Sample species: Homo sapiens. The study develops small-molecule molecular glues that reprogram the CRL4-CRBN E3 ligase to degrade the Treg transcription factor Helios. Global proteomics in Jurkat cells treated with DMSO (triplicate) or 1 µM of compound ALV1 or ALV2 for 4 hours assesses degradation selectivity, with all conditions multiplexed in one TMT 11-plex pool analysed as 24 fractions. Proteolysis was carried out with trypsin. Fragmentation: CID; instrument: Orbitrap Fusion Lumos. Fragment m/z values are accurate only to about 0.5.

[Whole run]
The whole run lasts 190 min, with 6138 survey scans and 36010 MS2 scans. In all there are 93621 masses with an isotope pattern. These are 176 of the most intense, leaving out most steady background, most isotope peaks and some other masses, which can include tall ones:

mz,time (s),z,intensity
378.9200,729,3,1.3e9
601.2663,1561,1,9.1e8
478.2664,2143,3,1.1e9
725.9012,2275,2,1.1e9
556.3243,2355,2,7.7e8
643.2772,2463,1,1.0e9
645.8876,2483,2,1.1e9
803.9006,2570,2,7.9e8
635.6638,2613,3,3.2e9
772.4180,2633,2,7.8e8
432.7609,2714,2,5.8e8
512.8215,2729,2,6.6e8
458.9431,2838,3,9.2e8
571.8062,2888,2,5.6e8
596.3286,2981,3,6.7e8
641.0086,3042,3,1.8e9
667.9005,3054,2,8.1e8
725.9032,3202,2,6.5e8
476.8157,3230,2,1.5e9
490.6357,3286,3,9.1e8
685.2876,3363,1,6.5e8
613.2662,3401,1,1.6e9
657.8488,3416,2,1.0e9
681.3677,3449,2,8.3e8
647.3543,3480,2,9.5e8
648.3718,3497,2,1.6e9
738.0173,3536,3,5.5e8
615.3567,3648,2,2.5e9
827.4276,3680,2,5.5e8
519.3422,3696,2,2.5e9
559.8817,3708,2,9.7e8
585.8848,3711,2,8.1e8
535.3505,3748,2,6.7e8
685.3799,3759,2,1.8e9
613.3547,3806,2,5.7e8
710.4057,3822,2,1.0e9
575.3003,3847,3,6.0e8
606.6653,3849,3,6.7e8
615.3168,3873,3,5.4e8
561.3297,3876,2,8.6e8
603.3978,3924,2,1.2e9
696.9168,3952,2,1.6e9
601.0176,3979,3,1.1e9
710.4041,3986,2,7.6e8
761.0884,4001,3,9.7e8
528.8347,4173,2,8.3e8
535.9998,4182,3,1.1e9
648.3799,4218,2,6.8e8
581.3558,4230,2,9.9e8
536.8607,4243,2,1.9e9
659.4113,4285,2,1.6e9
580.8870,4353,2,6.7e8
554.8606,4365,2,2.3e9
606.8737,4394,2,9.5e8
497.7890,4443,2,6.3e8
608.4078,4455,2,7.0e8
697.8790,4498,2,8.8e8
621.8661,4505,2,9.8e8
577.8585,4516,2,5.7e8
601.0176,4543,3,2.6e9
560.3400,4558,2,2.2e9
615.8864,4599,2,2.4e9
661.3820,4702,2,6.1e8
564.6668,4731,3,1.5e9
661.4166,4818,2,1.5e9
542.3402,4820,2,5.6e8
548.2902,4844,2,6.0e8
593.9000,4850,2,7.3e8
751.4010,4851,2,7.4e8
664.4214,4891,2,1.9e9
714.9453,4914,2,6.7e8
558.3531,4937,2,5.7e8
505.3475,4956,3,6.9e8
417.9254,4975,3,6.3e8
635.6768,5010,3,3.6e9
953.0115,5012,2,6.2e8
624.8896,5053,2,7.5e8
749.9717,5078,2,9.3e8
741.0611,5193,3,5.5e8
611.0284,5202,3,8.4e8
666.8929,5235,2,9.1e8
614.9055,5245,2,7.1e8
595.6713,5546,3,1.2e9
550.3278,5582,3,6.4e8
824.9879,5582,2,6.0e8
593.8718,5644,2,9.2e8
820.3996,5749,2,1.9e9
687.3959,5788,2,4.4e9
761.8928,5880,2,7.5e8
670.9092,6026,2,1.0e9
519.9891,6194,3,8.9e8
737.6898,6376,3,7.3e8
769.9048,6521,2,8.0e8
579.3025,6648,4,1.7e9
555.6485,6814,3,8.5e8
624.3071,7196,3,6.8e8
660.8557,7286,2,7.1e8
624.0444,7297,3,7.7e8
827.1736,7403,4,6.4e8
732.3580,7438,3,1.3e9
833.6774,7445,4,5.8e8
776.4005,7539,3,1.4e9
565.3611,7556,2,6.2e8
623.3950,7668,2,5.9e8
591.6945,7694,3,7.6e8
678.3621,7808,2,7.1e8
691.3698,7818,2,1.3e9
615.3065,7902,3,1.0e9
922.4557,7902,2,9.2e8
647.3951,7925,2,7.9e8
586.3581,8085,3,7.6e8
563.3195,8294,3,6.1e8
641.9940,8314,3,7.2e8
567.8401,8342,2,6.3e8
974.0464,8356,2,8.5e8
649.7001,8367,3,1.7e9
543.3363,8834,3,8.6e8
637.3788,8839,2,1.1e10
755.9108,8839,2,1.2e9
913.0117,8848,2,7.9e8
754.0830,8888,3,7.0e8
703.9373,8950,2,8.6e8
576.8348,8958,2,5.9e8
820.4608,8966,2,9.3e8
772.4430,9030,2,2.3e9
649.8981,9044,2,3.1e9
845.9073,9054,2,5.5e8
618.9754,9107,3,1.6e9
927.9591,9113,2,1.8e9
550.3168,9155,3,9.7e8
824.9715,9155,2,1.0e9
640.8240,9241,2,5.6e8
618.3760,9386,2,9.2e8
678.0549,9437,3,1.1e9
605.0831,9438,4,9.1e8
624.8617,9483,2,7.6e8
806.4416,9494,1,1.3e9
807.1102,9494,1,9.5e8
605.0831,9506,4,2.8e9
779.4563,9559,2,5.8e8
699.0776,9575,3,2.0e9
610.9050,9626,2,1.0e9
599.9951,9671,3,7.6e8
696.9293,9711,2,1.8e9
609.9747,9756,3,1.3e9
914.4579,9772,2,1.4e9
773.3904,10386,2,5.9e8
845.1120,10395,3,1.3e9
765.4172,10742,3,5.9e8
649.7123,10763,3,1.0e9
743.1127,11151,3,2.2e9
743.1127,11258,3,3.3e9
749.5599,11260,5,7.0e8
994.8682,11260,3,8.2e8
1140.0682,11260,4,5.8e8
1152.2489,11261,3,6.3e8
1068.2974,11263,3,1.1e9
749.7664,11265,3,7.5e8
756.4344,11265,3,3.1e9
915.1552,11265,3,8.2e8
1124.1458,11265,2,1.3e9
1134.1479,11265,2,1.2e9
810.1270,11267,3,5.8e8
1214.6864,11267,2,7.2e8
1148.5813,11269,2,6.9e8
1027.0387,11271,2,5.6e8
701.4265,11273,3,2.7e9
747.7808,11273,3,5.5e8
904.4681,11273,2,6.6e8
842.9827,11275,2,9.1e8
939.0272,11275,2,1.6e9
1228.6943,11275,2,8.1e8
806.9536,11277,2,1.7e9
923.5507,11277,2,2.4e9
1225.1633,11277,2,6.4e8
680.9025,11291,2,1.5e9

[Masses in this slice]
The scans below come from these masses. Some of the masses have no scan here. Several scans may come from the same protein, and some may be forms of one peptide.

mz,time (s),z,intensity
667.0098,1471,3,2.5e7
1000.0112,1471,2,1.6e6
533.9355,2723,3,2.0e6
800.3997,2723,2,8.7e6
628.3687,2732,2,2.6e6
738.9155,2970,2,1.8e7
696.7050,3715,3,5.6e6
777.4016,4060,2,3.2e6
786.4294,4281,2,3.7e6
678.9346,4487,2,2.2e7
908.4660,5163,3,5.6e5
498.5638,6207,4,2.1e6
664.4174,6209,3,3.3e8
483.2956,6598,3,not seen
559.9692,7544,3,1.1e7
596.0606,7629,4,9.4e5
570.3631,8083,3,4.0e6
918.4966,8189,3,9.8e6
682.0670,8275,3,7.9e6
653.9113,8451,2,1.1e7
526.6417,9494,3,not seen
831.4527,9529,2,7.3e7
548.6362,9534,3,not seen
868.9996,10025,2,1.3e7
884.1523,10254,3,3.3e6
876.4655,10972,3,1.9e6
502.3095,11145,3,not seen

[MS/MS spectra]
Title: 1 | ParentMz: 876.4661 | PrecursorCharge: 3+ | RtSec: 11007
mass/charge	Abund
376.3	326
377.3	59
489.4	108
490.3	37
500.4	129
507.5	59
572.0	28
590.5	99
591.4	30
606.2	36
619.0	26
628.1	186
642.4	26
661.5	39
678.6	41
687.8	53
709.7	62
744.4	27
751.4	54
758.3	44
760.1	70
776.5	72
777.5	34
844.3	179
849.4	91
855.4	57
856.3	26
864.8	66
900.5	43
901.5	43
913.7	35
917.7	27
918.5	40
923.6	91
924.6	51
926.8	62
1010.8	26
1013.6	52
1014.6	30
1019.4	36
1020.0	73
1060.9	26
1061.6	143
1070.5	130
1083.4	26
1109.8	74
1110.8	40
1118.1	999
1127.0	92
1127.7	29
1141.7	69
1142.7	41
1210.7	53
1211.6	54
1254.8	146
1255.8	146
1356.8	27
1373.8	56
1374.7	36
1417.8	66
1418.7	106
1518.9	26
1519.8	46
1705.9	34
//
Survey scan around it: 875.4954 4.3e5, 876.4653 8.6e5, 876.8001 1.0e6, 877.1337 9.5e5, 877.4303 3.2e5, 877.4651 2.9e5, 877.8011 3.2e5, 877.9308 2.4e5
Best candidate: (+229.16)-GNVPSSELQIYTWM(+15.99)DATLK(+229.16) 99%
From: Histone deacetylase complex subunit SAP18 (SAP18, O00422)
Ion assignments:
376.3: y1
489.4: y2
590.5: y3
661.5: y4
776.5: y5
923.6: y6
1109.8: y7
1210.7: y8
1373.8: y9
500.4: b3
900.5: b7
1013.6: b8
1141.7: b9
1254.8: b10
628.1: b10^2
1417.8: b11
709.7: b11^2
1518.9: b12
760.1: b12^2
1127.0: b18^2
619.0: b10-18^2
917.7: b14-18^2
377.3: y1 M+1
490.3: y2 M+1
591.4: y3 M+1
777.5: y5 M+1
924.6: y6 M+1
1014.6: b8 M+1
1110.8: y7 M+1
1142.7: b9 M+1
1255.8: b10 M+1
1374.7: y9 M+1

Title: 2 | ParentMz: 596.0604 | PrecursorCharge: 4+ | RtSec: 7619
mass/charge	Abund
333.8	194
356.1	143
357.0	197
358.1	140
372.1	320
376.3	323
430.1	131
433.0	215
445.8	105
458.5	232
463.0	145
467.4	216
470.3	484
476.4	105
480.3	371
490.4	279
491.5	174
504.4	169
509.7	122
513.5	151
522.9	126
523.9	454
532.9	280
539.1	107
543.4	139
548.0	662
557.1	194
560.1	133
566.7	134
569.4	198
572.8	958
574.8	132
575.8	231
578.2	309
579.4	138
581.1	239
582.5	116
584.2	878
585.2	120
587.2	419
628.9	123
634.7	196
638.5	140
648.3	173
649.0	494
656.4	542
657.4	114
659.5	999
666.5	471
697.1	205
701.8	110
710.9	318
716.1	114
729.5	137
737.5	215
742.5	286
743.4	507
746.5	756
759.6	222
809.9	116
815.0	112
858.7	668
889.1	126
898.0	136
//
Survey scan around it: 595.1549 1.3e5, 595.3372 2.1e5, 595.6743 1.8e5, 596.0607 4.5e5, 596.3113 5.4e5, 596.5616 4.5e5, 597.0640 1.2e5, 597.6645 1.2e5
Best candidate: (+229.16)-LHWPTSLPSGDAFSSVGTHR 99%
From: Ceramide transfer protein (CERT1, Q9Y5P4)
Ion assignments:
470.3: y4
569.4: y5
656.4: y6
743.4: y7
539.1: y10^2
659.5: y13^2
716.1: y14^2
759.6: y15^2
809.9: y16^2
858.7: y17^2
572.8: y17^3
480.3: b2
666.5: b3
333.8: b3^2
433.0: b5^2
476.4: b6^2
532.9: b7^2
710.9: b11^2
746.5: b12^2
657.4: y6 M+1

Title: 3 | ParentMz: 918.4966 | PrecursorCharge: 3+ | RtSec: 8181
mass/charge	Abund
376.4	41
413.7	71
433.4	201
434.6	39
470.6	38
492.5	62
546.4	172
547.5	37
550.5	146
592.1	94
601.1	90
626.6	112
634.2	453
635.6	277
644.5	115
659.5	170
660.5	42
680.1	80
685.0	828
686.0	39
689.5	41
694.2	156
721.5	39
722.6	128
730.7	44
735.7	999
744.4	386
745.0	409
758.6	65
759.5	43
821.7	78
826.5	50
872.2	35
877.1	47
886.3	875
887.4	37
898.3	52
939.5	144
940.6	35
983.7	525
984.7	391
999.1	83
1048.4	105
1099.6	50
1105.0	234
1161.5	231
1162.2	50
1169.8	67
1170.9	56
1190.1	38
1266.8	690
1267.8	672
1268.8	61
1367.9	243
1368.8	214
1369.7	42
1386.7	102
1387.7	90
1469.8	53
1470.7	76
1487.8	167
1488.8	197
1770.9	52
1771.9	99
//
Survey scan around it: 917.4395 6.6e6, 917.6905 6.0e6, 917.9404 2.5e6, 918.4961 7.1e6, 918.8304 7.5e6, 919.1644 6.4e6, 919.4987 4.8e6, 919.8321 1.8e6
Best candidate: (+229.16)-IEGC(+57.02)HIC(+57.02)TSVTPGEPQVLLGK(+229.16) 99%
From: Kinesin-like protein KIF21B (KIF21B, O75037)
Ion assignments:
376.4: y1
433.4: y2
546.4: y3
659.5: y4
758.6: y5
983.7: y7
492.5: y7^2
1169.8: y9
1266.8: y10
634.2: y10^2
1367.9: y11
689.5: b4
826.5: b5
413.7: b5^2
939.5: b6
1099.6: b7
550.5: b7^2
601.1: b8^2
644.5: b9^2
1386.7: b10
694.2: b10^2
1487.8: b11
744.4: b11^2
1770.9: b14
886.3: b14^2
1048.4: b17^2
1105.0: b18^2
1161.5: b19^2
635.6: b9-18^2
1469.8: b11-18
877.1: b14-18^2
434.6: y2 M+1
547.5: y3 M+1
660.5: y4 M+1
940.6: b6 M+1
984.7: y7 M+1
1170.9: y9 M+1
1267.8: y10 M+1
1368.8: y11 M+1
1387.7: b10 M+1

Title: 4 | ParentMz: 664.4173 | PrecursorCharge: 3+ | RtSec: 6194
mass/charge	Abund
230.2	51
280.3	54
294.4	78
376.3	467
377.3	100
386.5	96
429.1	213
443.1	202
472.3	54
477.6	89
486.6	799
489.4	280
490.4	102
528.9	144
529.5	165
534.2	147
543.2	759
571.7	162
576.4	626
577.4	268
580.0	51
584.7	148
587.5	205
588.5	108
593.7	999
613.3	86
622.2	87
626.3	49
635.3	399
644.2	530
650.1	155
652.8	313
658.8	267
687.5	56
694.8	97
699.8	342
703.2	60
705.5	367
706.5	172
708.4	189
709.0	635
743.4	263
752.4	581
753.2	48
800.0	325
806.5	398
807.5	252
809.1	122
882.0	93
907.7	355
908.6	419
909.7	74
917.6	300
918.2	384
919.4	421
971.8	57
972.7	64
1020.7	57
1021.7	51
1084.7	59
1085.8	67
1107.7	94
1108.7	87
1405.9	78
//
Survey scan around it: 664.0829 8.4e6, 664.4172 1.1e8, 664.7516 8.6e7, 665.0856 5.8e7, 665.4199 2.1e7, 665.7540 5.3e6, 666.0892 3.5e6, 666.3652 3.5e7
Best candidate: (+229.16)-K(+229.16)PSISITTESLK(+229.16) 99%
From: Apoptotic chromatin condensation inducer in the nucleus (ACIN1, Q9UKV3)
Ion assignments:
376.3: y1
489.4: y2
576.4: y3
705.5: y4
806.5: y5
907.7: y6
1020.7: y7
1107.7: y8
703.2: y11^2
587.5: b1
294.4: b1^2
386.5: b3^2
443.1: b4^2
971.8: b5
486.6: b5^2
1084.7: b6
543.2: b6^2
593.7: b7^2
644.2: b8^2
708.4: b9^2
752.4: b10^2
687.5: y4-18
534.2: b6-18^2
658.8: prec-18^3
377.3: y1 M+1
490.4: y2 M+1
577.4: y3 M+1
706.5: y4 M+1
807.5: y5 M+1

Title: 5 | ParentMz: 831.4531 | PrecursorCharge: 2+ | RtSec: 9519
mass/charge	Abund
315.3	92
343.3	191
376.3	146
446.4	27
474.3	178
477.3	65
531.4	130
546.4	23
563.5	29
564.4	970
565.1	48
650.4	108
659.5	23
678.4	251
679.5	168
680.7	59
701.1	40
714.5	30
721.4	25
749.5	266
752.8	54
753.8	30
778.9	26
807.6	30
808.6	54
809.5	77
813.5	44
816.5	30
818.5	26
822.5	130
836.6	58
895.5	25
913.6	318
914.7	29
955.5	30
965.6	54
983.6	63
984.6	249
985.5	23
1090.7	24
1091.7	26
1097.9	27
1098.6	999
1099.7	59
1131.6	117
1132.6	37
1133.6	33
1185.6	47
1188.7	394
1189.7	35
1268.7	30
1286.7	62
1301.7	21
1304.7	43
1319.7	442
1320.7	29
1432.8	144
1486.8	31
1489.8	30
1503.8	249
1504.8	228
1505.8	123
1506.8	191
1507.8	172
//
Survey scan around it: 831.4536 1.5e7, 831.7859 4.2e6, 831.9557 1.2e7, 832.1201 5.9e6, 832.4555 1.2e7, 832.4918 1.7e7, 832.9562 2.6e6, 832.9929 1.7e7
Best candidate: (+229.16)-LMGFASFDSTK(+229.16) 99%
From: U4/U6.U5 small nuclear ribonucleoprotein 27 kDa protein (SNRNP27, Q8WVK2)
Ion assignments:
376.3: y1
477.3: y2
564.4: y3
679.5: y4
913.6: y6
984.6: y7
1131.6: y8
1188.7: y9
1319.7: y10
343.3: b1
474.3: b2
531.4: b3
678.4: b4
749.5: b5
836.6: b6
983.6: b7
1098.6: b8
1185.6: b9
1286.7: b10
546.4: y3-18
809.5: y5-17
895.5: y6-18
1301.7: y10-18
818.5: b6-18
965.6: b7-18
1268.7: b10-18
315.3: a1
446.4: a2
650.4: a4
721.4: a5
822.5: prec-18^2
680.7: y4 M+1
914.7: y6 M+1
985.5: y7 M+1
1099.7: b8 M+1
1132.6: y8 M+1
1189.7: y9 M+1
1320.7: y10 M+1

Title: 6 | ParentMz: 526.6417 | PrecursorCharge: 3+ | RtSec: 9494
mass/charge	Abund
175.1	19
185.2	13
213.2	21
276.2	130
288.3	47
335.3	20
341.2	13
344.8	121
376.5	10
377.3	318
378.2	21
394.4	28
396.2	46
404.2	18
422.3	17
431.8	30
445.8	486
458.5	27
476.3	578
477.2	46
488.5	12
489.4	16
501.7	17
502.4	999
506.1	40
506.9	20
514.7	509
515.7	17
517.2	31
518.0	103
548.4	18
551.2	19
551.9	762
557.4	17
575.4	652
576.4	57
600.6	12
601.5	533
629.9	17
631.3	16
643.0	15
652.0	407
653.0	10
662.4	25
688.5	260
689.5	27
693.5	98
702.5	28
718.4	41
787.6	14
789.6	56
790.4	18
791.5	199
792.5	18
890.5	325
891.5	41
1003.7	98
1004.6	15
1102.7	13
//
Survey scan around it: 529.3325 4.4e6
Best candidate: (+229.16)-VGFEEVIVVTTR 99%
From: Translation initiation factor eIF2B subunit gamma (EIF2B3, Q9NR50)
Ion assignments:
276.2: y2
377.3: y3
476.3: y4
575.4: y5
288.3: y5^2
688.5: y6
344.8: y6^2
787.6: y7
394.4: y7^2
662.4: b4
791.5: b5
396.2: b5^2
890.5: b6
445.8: b6^2
1003.7: b7
502.4: b7^2
1102.7: b8
551.9: b8^2
601.5: b9^2
652.0: b10^2
702.5: b11^2
693.5: b11-18^2
378.2: y3 M+1
477.2: y4 M+1
576.4: y5 M+1
689.5: y6 M+1
792.5: b5 M+1
891.5: b6 M+1
1004.6: b7 M+1

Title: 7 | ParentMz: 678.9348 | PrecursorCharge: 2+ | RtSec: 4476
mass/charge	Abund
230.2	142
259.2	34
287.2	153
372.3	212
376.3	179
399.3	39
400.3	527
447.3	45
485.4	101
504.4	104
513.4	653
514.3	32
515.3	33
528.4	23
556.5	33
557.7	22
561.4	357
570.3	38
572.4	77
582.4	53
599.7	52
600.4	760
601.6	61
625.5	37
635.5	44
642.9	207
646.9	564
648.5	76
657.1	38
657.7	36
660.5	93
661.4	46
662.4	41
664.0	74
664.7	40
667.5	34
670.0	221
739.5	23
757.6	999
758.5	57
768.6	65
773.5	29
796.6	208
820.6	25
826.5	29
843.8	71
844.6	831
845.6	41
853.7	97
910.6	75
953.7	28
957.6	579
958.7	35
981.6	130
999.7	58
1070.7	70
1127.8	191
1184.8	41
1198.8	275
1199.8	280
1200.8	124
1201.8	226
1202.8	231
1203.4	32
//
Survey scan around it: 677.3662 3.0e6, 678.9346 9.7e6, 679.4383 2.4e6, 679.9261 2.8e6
Best candidate: (+229.16)-GIISPVGGAK(+229.16) 99%
From: Kinesin-like protein KIF21B (KIF21B, O75037)
Ion assignments:
376.3: y1
447.3: y2
504.4: y3
561.4: y4
660.5: y5
757.6: y6
844.6: y7
957.6: y8
1070.7: y9
287.2: b1
400.3: b2
513.4: b3
600.4: b4
796.6: b6
853.7: b7
910.6: b8
981.6: b9
739.5: y6-18
826.5: y7-18
582.4: b4-18
259.2: a1
372.3: a2
485.4: a3
572.4: a4
768.6: a6
953.7: a9
670.0: prec-18^2
514.3: b3 M+1
601.6: b4 M+1
661.4: y5 M+1
758.5: y6 M+1
845.6: y7 M+1
958.7: y8 M+1

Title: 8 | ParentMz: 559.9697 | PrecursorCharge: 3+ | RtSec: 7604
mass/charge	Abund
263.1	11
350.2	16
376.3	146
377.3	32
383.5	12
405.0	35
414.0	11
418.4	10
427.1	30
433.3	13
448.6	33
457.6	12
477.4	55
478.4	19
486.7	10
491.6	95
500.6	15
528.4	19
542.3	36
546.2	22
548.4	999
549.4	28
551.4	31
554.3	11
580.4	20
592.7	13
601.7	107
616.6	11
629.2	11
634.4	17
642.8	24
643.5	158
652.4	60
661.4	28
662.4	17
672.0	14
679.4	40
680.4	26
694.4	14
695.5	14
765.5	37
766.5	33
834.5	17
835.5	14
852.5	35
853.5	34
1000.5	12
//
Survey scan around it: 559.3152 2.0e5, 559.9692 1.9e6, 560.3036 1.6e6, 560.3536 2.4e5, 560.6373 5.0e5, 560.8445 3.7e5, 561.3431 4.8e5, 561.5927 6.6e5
Compared with scan 5, the neutral mass is about 16.00 Da heavier. Shared peaks include that scan's y1, y2 and y4. Shifted by that mass: that scan's b5 to 765.5, b6 to 852.5.
Best candidate: (+229.16)-LM(+15.99)GFASFDSTK(+229.16) 99%
From: U4/U6.U5 small nuclear ribonucleoprotein 27 kDa protein (SNRNP27, Q8WVK2)
Ion assignments:
376.3: y1
477.4: y2
679.4: y4
765.5: b5
852.5: b6
601.7: b9^2
661.4: y4-18
491.6: b7-18^2
642.8: b10-18^2
377.3: y1 M+1
478.4: y2 M+1

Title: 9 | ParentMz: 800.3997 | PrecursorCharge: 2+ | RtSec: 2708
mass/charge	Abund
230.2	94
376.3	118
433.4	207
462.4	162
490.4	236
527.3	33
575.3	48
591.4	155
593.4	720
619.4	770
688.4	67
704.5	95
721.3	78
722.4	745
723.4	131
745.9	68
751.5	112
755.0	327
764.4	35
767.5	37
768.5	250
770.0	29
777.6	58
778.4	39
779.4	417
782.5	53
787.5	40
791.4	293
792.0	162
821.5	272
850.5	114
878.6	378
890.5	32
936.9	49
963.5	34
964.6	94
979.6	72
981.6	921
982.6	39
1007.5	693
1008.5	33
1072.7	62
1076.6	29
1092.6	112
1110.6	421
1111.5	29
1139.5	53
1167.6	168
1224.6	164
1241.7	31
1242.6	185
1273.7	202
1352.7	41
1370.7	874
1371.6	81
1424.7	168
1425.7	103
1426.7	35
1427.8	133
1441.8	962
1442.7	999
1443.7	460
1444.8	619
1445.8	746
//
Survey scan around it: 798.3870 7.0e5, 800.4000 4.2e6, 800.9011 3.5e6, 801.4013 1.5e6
Best candidate: (+229.16)-PYEC(+57.02)VEC(+57.02)GK(+229.16) 90%; (+229.16)-PYEC(+57.02)IDC(+57.02)GK(+229.16) 5%
From: Zinc finger protein 543 (ZNF543, Q08ER8) (or a close relative)
Ion assignments for the first candidate:
376.3: y1
433.4: y2
593.4: y3
722.4: y4
821.5: y5
981.6: y6
1110.6: y7
1273.7: y8
490.4: b2
619.4: b3
779.4: b4
878.6: b5
1007.5: b6
1167.6: b7
1224.6: b8
704.5: y4-18
963.5: y6-18
964.6: y6-17
1092.6: y7-18
462.4: a2
591.4: a3
850.5: a5
979.6: a6
1139.5: a7
791.4: prec-18^2
723.4: y4 M+1
982.6: y6 M+1
1008.5: b6 M+1
1111.5: y7 M+1

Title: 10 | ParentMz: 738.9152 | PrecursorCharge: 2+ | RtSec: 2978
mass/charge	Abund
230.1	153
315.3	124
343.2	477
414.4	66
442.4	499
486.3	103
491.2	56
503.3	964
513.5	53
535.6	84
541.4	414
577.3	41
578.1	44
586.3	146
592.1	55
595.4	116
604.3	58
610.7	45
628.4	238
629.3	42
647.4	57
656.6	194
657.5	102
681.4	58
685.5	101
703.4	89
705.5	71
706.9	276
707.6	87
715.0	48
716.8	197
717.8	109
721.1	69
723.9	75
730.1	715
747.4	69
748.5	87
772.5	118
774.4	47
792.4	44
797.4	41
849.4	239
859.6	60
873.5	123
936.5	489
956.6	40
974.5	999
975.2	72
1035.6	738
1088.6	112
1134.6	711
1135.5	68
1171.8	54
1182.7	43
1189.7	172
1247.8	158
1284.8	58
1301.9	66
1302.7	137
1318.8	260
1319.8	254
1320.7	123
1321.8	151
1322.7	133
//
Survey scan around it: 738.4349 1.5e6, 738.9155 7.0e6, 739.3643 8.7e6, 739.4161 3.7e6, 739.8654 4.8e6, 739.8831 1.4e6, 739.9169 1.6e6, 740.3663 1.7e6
Best candidate: (+229.16)-LVVSGSSDNTIR 99%
From: F-box/WD repeat-containing protein 1A (BTRC, Q9Y297) (or a close relative)
Ion assignments:
503.3: y4
705.5: y6
792.4: y7
849.4: y8
936.5: y9
1035.6: y10
1134.6: y11
343.2: b1
442.4: b2
541.4: b3
628.4: b4
685.5: b5
772.5: b6
859.6: b7
974.5: b8
1088.6: b9
1189.7: b10
1302.7: b11
486.3: y4-17
774.4: y7-18
956.6: b8-18
1284.8: b11-18
315.3: a1
414.4: a2
513.5: a3
730.1: prec-18^2
629.3: b4 M+1
1135.5: y11 M+1

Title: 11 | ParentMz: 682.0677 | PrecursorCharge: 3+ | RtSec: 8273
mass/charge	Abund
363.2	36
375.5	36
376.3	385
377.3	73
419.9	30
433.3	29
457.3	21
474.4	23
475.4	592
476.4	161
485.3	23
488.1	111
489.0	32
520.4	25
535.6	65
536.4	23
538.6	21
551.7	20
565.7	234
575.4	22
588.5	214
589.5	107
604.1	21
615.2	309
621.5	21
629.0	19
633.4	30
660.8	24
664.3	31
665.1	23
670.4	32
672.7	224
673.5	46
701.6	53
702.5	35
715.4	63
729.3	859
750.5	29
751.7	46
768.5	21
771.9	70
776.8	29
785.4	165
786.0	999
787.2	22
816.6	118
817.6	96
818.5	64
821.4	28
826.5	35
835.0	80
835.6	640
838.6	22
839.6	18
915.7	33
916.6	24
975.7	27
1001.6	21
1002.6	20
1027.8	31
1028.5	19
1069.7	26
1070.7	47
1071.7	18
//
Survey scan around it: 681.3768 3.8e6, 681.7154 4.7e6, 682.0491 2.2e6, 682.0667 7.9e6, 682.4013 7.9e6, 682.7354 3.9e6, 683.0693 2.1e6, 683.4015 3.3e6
Best candidate: (+229.16)-EHGTALYQVDLLVK(+229.16) 99%
From: Kinetochore-associated protein 1 (KNTC1, P50748)
Ion assignments:
376.3: y1
475.4: y2
588.5: y3
701.6: y4
816.6: y5
915.7: y6
838.6: b6
1001.6: b7
565.7: b8^2
615.2: b9^2
672.7: b10^2
729.3: b11^2
785.4: b12^2
377.3: y1 M+1
476.4: y2 M+1
589.5: y3 M+1
916.6: y6 M+1

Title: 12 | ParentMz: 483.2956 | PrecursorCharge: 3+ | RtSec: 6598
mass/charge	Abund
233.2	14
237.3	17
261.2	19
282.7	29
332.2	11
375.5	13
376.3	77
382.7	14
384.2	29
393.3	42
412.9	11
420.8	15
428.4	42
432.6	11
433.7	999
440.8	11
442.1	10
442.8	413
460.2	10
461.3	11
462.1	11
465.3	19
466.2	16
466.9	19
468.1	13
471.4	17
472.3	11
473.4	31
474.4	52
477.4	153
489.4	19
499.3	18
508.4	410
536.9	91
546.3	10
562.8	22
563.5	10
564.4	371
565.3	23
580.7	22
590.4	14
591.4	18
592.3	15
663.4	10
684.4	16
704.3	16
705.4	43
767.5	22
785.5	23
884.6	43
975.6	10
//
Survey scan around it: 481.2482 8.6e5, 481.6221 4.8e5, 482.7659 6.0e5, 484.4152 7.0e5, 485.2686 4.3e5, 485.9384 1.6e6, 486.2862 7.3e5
Best candidate: (+229.16)-GGVGIATVMGK(+229.16) 99%
From: Kelch-like protein 8 (KLHL8, Q9P2G9)
Ion assignments:
376.3: y1
564.4: y3
282.7: y3^2
785.5: b7
393.3: b7^2
884.6: b8
442.8: b8^2
508.4: b9^2
536.9: b10^2
767.5: b7-18
384.2: b7-18^2
433.7: b8-18^2
477.4: prec-18^3
565.3: y3 M+1

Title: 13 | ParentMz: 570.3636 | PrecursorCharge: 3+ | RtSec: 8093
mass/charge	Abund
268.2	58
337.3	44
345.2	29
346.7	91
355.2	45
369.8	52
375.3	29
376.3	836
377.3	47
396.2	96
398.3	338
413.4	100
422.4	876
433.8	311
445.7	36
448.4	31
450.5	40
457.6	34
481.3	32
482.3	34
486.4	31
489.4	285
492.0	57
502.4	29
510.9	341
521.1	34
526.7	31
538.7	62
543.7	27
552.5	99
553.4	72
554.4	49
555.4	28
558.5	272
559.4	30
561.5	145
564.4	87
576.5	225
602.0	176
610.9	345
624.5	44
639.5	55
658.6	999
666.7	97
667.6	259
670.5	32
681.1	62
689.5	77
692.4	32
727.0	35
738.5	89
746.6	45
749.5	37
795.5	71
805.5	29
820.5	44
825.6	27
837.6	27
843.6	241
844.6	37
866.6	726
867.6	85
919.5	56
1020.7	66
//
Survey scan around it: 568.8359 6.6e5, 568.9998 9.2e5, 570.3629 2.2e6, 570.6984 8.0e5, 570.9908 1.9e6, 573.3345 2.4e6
Best candidate: (+229.16)-QPALVGAPGLSIK(+229.16) 99%
From: Max-binding protein MNT (MNT, Q99583)
Ion assignments:
376.3: y1
489.4: y2
576.5: y3
689.5: y4
345.2: y4^2
746.6: y5
843.6: y6
422.4: y6^2
486.4: y8^2
639.5: b4
738.5: b5
795.5: b6
398.3: b6^2
866.6: b7
433.8: b7^2
482.3: b8^2
1020.7: b9
510.9: b9^2
610.9: b11^2
825.6: y6-18
413.4: y6-18^2
602.0: b11-18^2
658.6: b12-18^2
558.5: b10-18^2 or y3-18
667.6: b12^2 or y12-18^2
564.4: prec-18^3
377.3: y1 M+1
844.6: y6 M+1
867.6: b7 M+1

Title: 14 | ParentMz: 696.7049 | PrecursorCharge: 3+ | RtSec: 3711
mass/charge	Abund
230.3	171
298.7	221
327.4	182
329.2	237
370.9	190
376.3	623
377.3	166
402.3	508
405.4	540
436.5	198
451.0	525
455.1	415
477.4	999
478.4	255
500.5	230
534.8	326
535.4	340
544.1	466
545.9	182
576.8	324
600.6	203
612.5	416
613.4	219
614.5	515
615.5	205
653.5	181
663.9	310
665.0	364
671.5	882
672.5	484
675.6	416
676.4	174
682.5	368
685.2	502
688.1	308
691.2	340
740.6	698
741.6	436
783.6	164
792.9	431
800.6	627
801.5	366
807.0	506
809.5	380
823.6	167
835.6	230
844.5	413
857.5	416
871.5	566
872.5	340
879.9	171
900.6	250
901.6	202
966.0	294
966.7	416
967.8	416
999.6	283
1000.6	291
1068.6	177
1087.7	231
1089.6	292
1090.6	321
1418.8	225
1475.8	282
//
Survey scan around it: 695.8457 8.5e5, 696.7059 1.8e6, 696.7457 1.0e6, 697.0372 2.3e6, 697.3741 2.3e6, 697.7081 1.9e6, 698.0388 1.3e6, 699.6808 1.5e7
Best candidate: (+229.16)-TAPLQC(+57.02)VSMAEGHTK(+229.16) 99%
From: Kinesin-like protein KIF21B (KIF21B, O75037)
Ion assignments:
376.3: y1
477.4: y2
614.5: y3
671.5: y4
800.6: y5
871.5: y6
436.5: y6^2
1089.6: y8
879.9: y14^2
402.3: b2
612.5: b4
740.6: b5
370.9: b5^2
900.6: b6
999.6: b7
500.5: b7^2
544.1: b8^2
653.5: y4-18
1068.6: b8-18
534.8: b8-18^2
600.6: b9-18^2
377.3: y1 M+1
478.4: y2 M+1
613.4: b4 M+1
615.5: y3 M+1
672.5: y4 M+1
741.6: b5 M+1
801.5: y5 M+1
872.5: y6 M+1

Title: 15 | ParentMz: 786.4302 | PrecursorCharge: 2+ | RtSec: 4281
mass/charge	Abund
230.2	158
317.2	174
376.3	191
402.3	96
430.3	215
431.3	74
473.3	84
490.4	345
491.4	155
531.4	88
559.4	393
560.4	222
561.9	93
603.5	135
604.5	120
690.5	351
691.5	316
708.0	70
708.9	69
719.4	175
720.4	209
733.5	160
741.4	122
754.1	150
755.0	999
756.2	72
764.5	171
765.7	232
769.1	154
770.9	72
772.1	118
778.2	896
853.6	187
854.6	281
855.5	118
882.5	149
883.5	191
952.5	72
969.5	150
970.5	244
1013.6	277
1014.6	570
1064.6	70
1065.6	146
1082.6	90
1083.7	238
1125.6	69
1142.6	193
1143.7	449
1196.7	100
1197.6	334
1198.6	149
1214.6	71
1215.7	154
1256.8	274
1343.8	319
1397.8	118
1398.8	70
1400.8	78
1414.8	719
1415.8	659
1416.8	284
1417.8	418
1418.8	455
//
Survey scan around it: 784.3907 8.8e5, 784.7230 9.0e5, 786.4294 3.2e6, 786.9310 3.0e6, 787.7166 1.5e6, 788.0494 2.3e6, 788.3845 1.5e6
Best candidate: (+229.16)-SIEC(+57.02)YSINK(+229.16) 99%
From: Kelch-like protein 8 (KLHL8, Q9P2G9)
Ion assignments:
376.3: y1
490.4: y2
603.5: y3
690.5: y4
853.6: y5
1013.6: y6
1142.6: y7
317.2: b1
430.3: b2
559.4: b3
719.4: b4
882.5: b5
969.5: b6
1082.6: b7
1196.7: b8
473.3: y2-17
1125.6: y7-17
952.5: b6-17
1064.6: b7-18
402.3: a2
531.4: a3
431.3: b2 M+1
491.4: y2 M+1

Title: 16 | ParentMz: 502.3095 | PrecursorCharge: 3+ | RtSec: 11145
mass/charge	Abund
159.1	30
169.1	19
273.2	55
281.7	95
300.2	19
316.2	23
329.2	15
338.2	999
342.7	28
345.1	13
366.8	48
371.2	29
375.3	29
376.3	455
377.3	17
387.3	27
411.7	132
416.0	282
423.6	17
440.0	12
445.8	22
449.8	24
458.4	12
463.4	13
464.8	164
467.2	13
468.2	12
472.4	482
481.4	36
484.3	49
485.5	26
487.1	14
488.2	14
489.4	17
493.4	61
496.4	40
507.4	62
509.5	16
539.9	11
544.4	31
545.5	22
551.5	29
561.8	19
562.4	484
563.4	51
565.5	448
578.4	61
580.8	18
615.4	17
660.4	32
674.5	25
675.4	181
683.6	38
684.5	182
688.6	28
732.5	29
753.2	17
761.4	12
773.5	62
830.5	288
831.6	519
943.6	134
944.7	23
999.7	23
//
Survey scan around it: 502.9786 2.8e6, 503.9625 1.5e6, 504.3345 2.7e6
Best candidate: (+229.16)-TESLLGLWK(+229.16) 99%
From: Mitochondrial glycine transporter (SLC25A38, Q96DW6)
Ion assignments:
376.3: y1
562.4: y2
281.7: y2^2
675.4: y3
338.2: y3^2
732.5: y4
366.8: y4^2
660.4: b4
773.5: b5
387.3: b5^2
830.5: b6
416.0: b6^2
943.6: b7
472.4: b7^2
565.5: b8^2
544.4: y2-18
159.1: imm. W
377.3: y1 M+1
563.4: y2 M+1
944.7: b7 M+1

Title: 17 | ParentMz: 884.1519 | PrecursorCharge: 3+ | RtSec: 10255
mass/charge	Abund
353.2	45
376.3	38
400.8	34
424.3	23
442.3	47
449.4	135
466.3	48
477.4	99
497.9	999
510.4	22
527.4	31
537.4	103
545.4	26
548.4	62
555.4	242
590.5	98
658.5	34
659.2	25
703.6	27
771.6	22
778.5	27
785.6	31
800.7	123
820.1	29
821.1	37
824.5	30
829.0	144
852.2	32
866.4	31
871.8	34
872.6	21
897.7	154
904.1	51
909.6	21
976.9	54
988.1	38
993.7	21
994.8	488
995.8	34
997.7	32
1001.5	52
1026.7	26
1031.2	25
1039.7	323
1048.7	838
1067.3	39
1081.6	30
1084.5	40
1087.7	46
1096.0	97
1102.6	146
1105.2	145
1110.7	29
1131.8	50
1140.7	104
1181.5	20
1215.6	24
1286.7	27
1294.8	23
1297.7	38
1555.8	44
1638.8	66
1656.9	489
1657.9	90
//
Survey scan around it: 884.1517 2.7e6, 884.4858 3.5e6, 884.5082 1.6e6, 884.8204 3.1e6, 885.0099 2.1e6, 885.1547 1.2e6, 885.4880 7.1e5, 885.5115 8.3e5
Best candidate: ASLVALPEQTASEEETPPPLLTK(+229.16) 99%
From: Apoptotic chromatin condensation inducer in the nucleus (ACIN1, Q9UKV3)
Ion assignments:
376.3: y1
477.4: y2
590.5: y3
703.6: y4
800.7: y5
400.8: y5^2
897.7: y6
449.4: y6^2
994.8: y7
497.9: y7^2
785.6: y12^2
821.1: y13^2
1048.7: y17^2
1105.2: y18^2
1140.7: y19^2
442.3: b5
555.4: b6
909.6: b9
1081.6: b11
1297.7: b13
1555.8: b15
778.5: b15^2
1656.9: b16
829.0: b16^2
1031.2: b20^2
1087.7: b21^2
1039.7: y17-18^2
1131.8: y19-18^2
353.2: b4-18
424.3: b5-18
537.4: b6-18
993.7: b10-17
1638.8: b16-18
820.1: b16-18^2
1096.0: y8 or y18-18^2
995.8: y7 M+1
1657.9: b16 M+1

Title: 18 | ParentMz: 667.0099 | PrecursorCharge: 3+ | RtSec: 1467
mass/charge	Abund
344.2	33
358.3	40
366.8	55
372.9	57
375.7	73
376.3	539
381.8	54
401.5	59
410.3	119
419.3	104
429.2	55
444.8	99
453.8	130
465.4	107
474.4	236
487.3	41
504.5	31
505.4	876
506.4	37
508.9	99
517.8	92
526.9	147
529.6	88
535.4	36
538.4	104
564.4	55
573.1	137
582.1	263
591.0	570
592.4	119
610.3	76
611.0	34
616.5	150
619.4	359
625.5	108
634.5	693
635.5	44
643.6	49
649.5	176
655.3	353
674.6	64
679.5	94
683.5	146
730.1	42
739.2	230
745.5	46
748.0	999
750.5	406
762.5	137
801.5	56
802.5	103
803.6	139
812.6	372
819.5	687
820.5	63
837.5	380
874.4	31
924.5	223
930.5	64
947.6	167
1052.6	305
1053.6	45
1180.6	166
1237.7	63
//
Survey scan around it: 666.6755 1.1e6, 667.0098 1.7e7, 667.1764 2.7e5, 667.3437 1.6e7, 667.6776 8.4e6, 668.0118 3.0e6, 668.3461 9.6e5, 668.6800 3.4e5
Best candidate: (+229.16)-QFSSASSQQGQEEK(+229.16) 99%
From: Translation initiation factor eIF2B subunit gamma (EIF2B3, Q9NR50)
Ion assignments:
376.3: y1
505.4: y2
634.5: y3
762.5: y4
381.8: y4^2
819.5: y5
410.3: y5^2
947.6: y6
474.4: y6^2
538.4: y7^2
625.5: y9^2
358.3: b1
592.4: b3
679.5: b4
750.5: b5
837.5: b6
419.3: b6^2
924.5: b7
1052.6: b8
526.9: b8^2
1180.6: b9
591.0: b9^2
1237.7: b10
619.4: b10^2
683.5: b11^2
812.6: b13^2
745.5: y4-17
801.5: y5-18
802.5: y5-17
930.5: y6-17
529.6: y7-18^2
573.1: y8-18^2
453.8: b7-18^2
517.8: b8-18^2
803.6: b13-18^2
564.4: a3
582.1: y8^2 or b9-18^2
616.5: y9-18^2 or y3-18
739.2: b12-18^2 or y12-18^2
748.0: y12^2 or b12^2
506.4: y2 M+1
635.5: y3 M+1
1053.6: b8 M+1

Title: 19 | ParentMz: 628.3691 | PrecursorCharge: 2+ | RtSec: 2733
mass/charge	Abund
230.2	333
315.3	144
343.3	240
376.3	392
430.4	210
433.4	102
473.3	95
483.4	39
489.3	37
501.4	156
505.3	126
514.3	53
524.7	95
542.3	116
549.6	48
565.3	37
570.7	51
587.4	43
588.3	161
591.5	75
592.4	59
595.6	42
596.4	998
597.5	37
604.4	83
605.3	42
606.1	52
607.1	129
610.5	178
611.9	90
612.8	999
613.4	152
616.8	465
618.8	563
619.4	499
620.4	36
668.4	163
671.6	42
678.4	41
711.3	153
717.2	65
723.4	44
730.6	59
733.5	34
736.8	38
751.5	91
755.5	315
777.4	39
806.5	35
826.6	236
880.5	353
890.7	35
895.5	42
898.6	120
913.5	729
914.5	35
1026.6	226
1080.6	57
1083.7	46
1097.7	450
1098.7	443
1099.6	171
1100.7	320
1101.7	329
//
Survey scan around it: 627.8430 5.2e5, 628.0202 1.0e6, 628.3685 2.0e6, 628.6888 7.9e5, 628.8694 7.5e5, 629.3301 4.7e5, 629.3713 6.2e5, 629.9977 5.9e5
Best candidate: (+229.16)-LSASYEK(+229.16) 99%
From: F-box/WD repeat-containing protein 1A (BTRC, Q9Y297)
Ion assignments:
376.3: y1
505.3: y2
668.4: y3
755.5: y4
826.6: y5
913.5: y6
343.3: b1
430.4: b2
501.4: b3
588.3: b4
751.5: b5
880.5: b6
895.5: y6-18
483.4: b3-18
733.5: b5-18
315.3: a1
473.3: a3
723.4: a5
619.4: prec-18^2
914.5: y6 M+1

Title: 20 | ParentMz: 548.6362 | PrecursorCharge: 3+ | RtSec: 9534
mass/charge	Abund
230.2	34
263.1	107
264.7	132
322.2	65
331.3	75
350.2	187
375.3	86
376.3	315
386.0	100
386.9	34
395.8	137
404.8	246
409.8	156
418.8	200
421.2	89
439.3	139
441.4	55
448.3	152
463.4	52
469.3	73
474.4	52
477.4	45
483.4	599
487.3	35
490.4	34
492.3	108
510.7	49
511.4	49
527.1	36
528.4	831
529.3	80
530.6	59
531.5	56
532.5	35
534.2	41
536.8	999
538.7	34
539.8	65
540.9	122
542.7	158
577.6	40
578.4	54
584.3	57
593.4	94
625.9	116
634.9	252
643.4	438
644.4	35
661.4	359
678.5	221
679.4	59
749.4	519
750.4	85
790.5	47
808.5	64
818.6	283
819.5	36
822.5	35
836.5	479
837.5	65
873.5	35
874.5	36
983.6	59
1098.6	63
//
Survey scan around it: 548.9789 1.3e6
Best candidate: (+229.16)-LMGFASFDS(-18.01)TK(+229.16) 40%; (+229.16)-LMGFASFDST(-18.01)K(+229.16) 40%; (+229.16)-LMGFASFD(-18.01)STK(+229.16) 10%
From: U4/U6.U5 small nuclear ribonucleoprotein 27 kDa protein (SNRNP27, Q8WVK2)
Ion assignments for the first candidate:
376.3: y1
477.4: y2
661.4: y4
331.3: y4^2
808.5: y5
404.8: y5^2
448.3: y6^2
474.4: b2
678.5: b4
749.4: b5
375.3: b5^2
836.5: b6
418.8: b6^2
983.6: b7
492.3: b7^2
1098.6: b8
634.9: b10^2
528.4: y3-18
643.4: y4-18
790.5: y5-18
395.8: y5-18^2
439.3: y6-18^2
818.6: b6-18
409.8: b6-18^2
483.4: b7-18^2
540.9: b8-18^2
625.9: b10-18^2
542.7: prec-18^3
679.4: b4 M+1
750.4: b5 M+1
819.5: b6-18 M+1
837.5: b6 M+1

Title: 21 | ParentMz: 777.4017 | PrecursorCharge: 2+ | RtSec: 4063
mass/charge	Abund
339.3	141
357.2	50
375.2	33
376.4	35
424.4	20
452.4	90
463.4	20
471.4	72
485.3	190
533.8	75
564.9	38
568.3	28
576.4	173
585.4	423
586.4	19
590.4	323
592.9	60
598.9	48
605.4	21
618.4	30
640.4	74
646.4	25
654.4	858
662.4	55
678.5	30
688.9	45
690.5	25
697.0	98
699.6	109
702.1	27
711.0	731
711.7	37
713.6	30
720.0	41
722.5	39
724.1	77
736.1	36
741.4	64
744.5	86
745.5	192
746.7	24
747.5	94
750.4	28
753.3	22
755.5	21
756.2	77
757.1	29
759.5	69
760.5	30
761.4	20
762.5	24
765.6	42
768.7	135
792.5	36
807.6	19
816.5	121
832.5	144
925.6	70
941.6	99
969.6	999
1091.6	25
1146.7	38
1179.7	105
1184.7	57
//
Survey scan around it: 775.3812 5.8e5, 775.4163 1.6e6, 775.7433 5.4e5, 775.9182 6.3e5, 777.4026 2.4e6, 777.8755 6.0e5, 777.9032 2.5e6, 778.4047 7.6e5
Best candidate: (+229.16)-AGC(+57.02)SGLGHPIQLD 99%
From: 2'-5'-oligoadenylate synthase 3 (OAS3, Q9Y6K5)
Ion assignments:
375.2: y3
585.4: y5
722.5: y6
598.9: y11^2
605.4: b4
662.4: b5
832.5: b7
969.6: b8
485.3: b8^2
1179.7: b10
590.4: b10^2
654.4: b11^2
711.0: b12^2
357.2: y3-18
471.4: y4-17
568.3: y5-17
762.5: y7-17
747.5: a6
941.6: a8
768.7: prec-18^2
586.4: y5 M+1

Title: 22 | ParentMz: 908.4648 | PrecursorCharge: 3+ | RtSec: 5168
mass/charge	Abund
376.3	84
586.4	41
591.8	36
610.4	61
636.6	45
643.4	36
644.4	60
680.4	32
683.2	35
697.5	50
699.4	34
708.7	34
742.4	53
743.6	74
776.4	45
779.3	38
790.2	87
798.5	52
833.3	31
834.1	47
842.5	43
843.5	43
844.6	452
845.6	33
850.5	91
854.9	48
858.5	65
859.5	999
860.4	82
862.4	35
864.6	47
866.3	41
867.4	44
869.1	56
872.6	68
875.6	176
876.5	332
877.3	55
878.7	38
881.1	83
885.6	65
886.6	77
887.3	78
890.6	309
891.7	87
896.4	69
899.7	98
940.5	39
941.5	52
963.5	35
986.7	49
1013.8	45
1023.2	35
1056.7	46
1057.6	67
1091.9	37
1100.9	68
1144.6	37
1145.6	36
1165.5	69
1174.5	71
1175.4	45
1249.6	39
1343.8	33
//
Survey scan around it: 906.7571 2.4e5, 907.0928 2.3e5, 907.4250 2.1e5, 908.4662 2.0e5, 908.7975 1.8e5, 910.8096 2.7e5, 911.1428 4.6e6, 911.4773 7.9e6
Best candidate: (+229.16)-HGSM(+15.99)VSLVSGASGYSATSTSSFK(+229.16) at M+1 98%
From: Ceramide transfer protein (CERT1, Q9Y5P4)
Ion assignments:
376.3: y1
610.4: y3
697.5: y4
798.5: y5
885.6: y6
1057.6: y8
1144.6: y9
844.6: b6
1056.7: b8
869.1: b16^2
790.2: b14^2 or y14^2
845.6: b6 M+1

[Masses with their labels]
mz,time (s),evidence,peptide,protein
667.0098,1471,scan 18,(+229.16)-QFSSASSQQGQEEK(+229.16),EIF2B3
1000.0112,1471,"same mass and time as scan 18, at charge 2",(+229.16)-QFSSASSQQGQEEK(+229.16),EIF2B3
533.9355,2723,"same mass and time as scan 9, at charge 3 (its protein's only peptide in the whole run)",(+229.16)-PYEC(+57.02)VEC(+57.02)GK(+229.16),ZNF543 (or a close relative) (rests on one peptide)
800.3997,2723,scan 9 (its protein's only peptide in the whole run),(+229.16)-PYEC(+57.02)VEC(+57.02)GK(+229.16),ZNF543 (or a close relative) (rests on one peptide)
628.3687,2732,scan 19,(+229.16)-LSASYEK(+229.16),BTRC
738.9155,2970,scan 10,(+229.16)-LVVSGSSDNTIR,BTRC (or a close relative)
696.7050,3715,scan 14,(+229.16)-TAPLQC(+57.02)VSMAEGHTK(+229.16),KIF21B
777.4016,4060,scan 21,(+229.16)-AGC(+57.02)SGLGHPIQLD,OAS3
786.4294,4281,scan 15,(+229.16)-SIEC(+57.02)YSINK(+229.16),KLHL8
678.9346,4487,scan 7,(+229.16)-GIISPVGGAK(+229.16),KIF21B
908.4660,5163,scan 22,(+229.16)-HGSM(+15.99)VSLVSGASGYSATSTSSFK(+229.16) at M+1,CERT1
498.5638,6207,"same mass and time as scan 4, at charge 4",(+229.16)-K(+229.16)PSISITTESLK(+229.16),ACIN1
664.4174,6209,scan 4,(+229.16)-K(+229.16)PSISITTESLK(+229.16),ACIN1
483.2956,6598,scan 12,(+229.16)-GGVGIATVMGK(+229.16),KLHL8
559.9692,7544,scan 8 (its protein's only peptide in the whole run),(+229.16)-LM(+15.99)GFASFDSTK(+229.16),SNRNP27 (rests on one peptide)
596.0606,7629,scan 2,(+229.16)-LHWPTSLPSGDAFSSVGTHR,CERT1
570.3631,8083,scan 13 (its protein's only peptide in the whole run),(+229.16)-QPALVGAPGLSIK(+229.16),MNT (rests on one peptide)
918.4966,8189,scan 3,(+229.16)-IEGC(+57.02)HIC(+57.02)TSVTPGEPQVLLGK(+229.16),KIF21B
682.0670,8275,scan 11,(+229.16)-EHGTALYQVDLLVK(+229.16),KNTC1
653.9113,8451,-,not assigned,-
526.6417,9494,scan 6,(+229.16)-VGFEEVIVVTTR,EIF2B3
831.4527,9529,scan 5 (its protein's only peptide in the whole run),(+229.16)-LMGFASFDSTK(+229.16),SNRNP27 (rests on one peptide)
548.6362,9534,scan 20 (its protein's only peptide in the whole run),(+229.16)-LMGFASFDS(-18.01)TK(+229.16) (site uncertain),SNRNP27 (rests on one peptide)
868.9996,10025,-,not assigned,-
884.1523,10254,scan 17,ASLVALPEQTASEEETPPPLLTK(+229.16),ACIN1
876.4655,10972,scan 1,(+229.16)-GNVPSSELQIYTWM(+15.99)DATLK(+229.16),SAP18
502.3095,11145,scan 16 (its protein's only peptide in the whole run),(+229.16)-TESLLGLWK(+229.16),SLC25A38 (rests on one peptide)

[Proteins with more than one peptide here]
- Scans 2 and 22: 2 peptides of Ceramide transfer protein (CERT1, Q9Y5P4). These scans cover residues 130-152 and 347-366 of its 624 residues.
- Scans 3, 7 and 14: 3 peptides of Kinesin-like protein KIF21B (KIF21B, O75037). These scans cover residues 24-44, 1282-1291 and 1295-1309 of its 1637 residues.
- Scans 4 and 17: 2 peptides of Apoptotic chromatin condensation inducer in the nucleus (ACIN1, Q9UKV3). These scans cover residues 399-421 and 861-872 of its 1341 residues.
- Scans 6 and 18: 2 peptides of Translation initiation factor eIF2B subunit gamma (EIF2B3, Q9NR50). These scans cover residues 46-57 and 236-249 of its 452 residues.
- Scans 10 and 19: 2 peptides of F-box/WD repeat-containing protein 1A (BTRC, Q9Y297). These scans cover residues 126-132 and 478-489 of its 605 residues. 1 of the peptides could also come from a close relative.
- Scans 12 and 15: 2 peptides of Kelch-like protein 8 (KLHL8, Q9P2G9). These scans cover residues 335-343 and 545-555 of its 620 residues.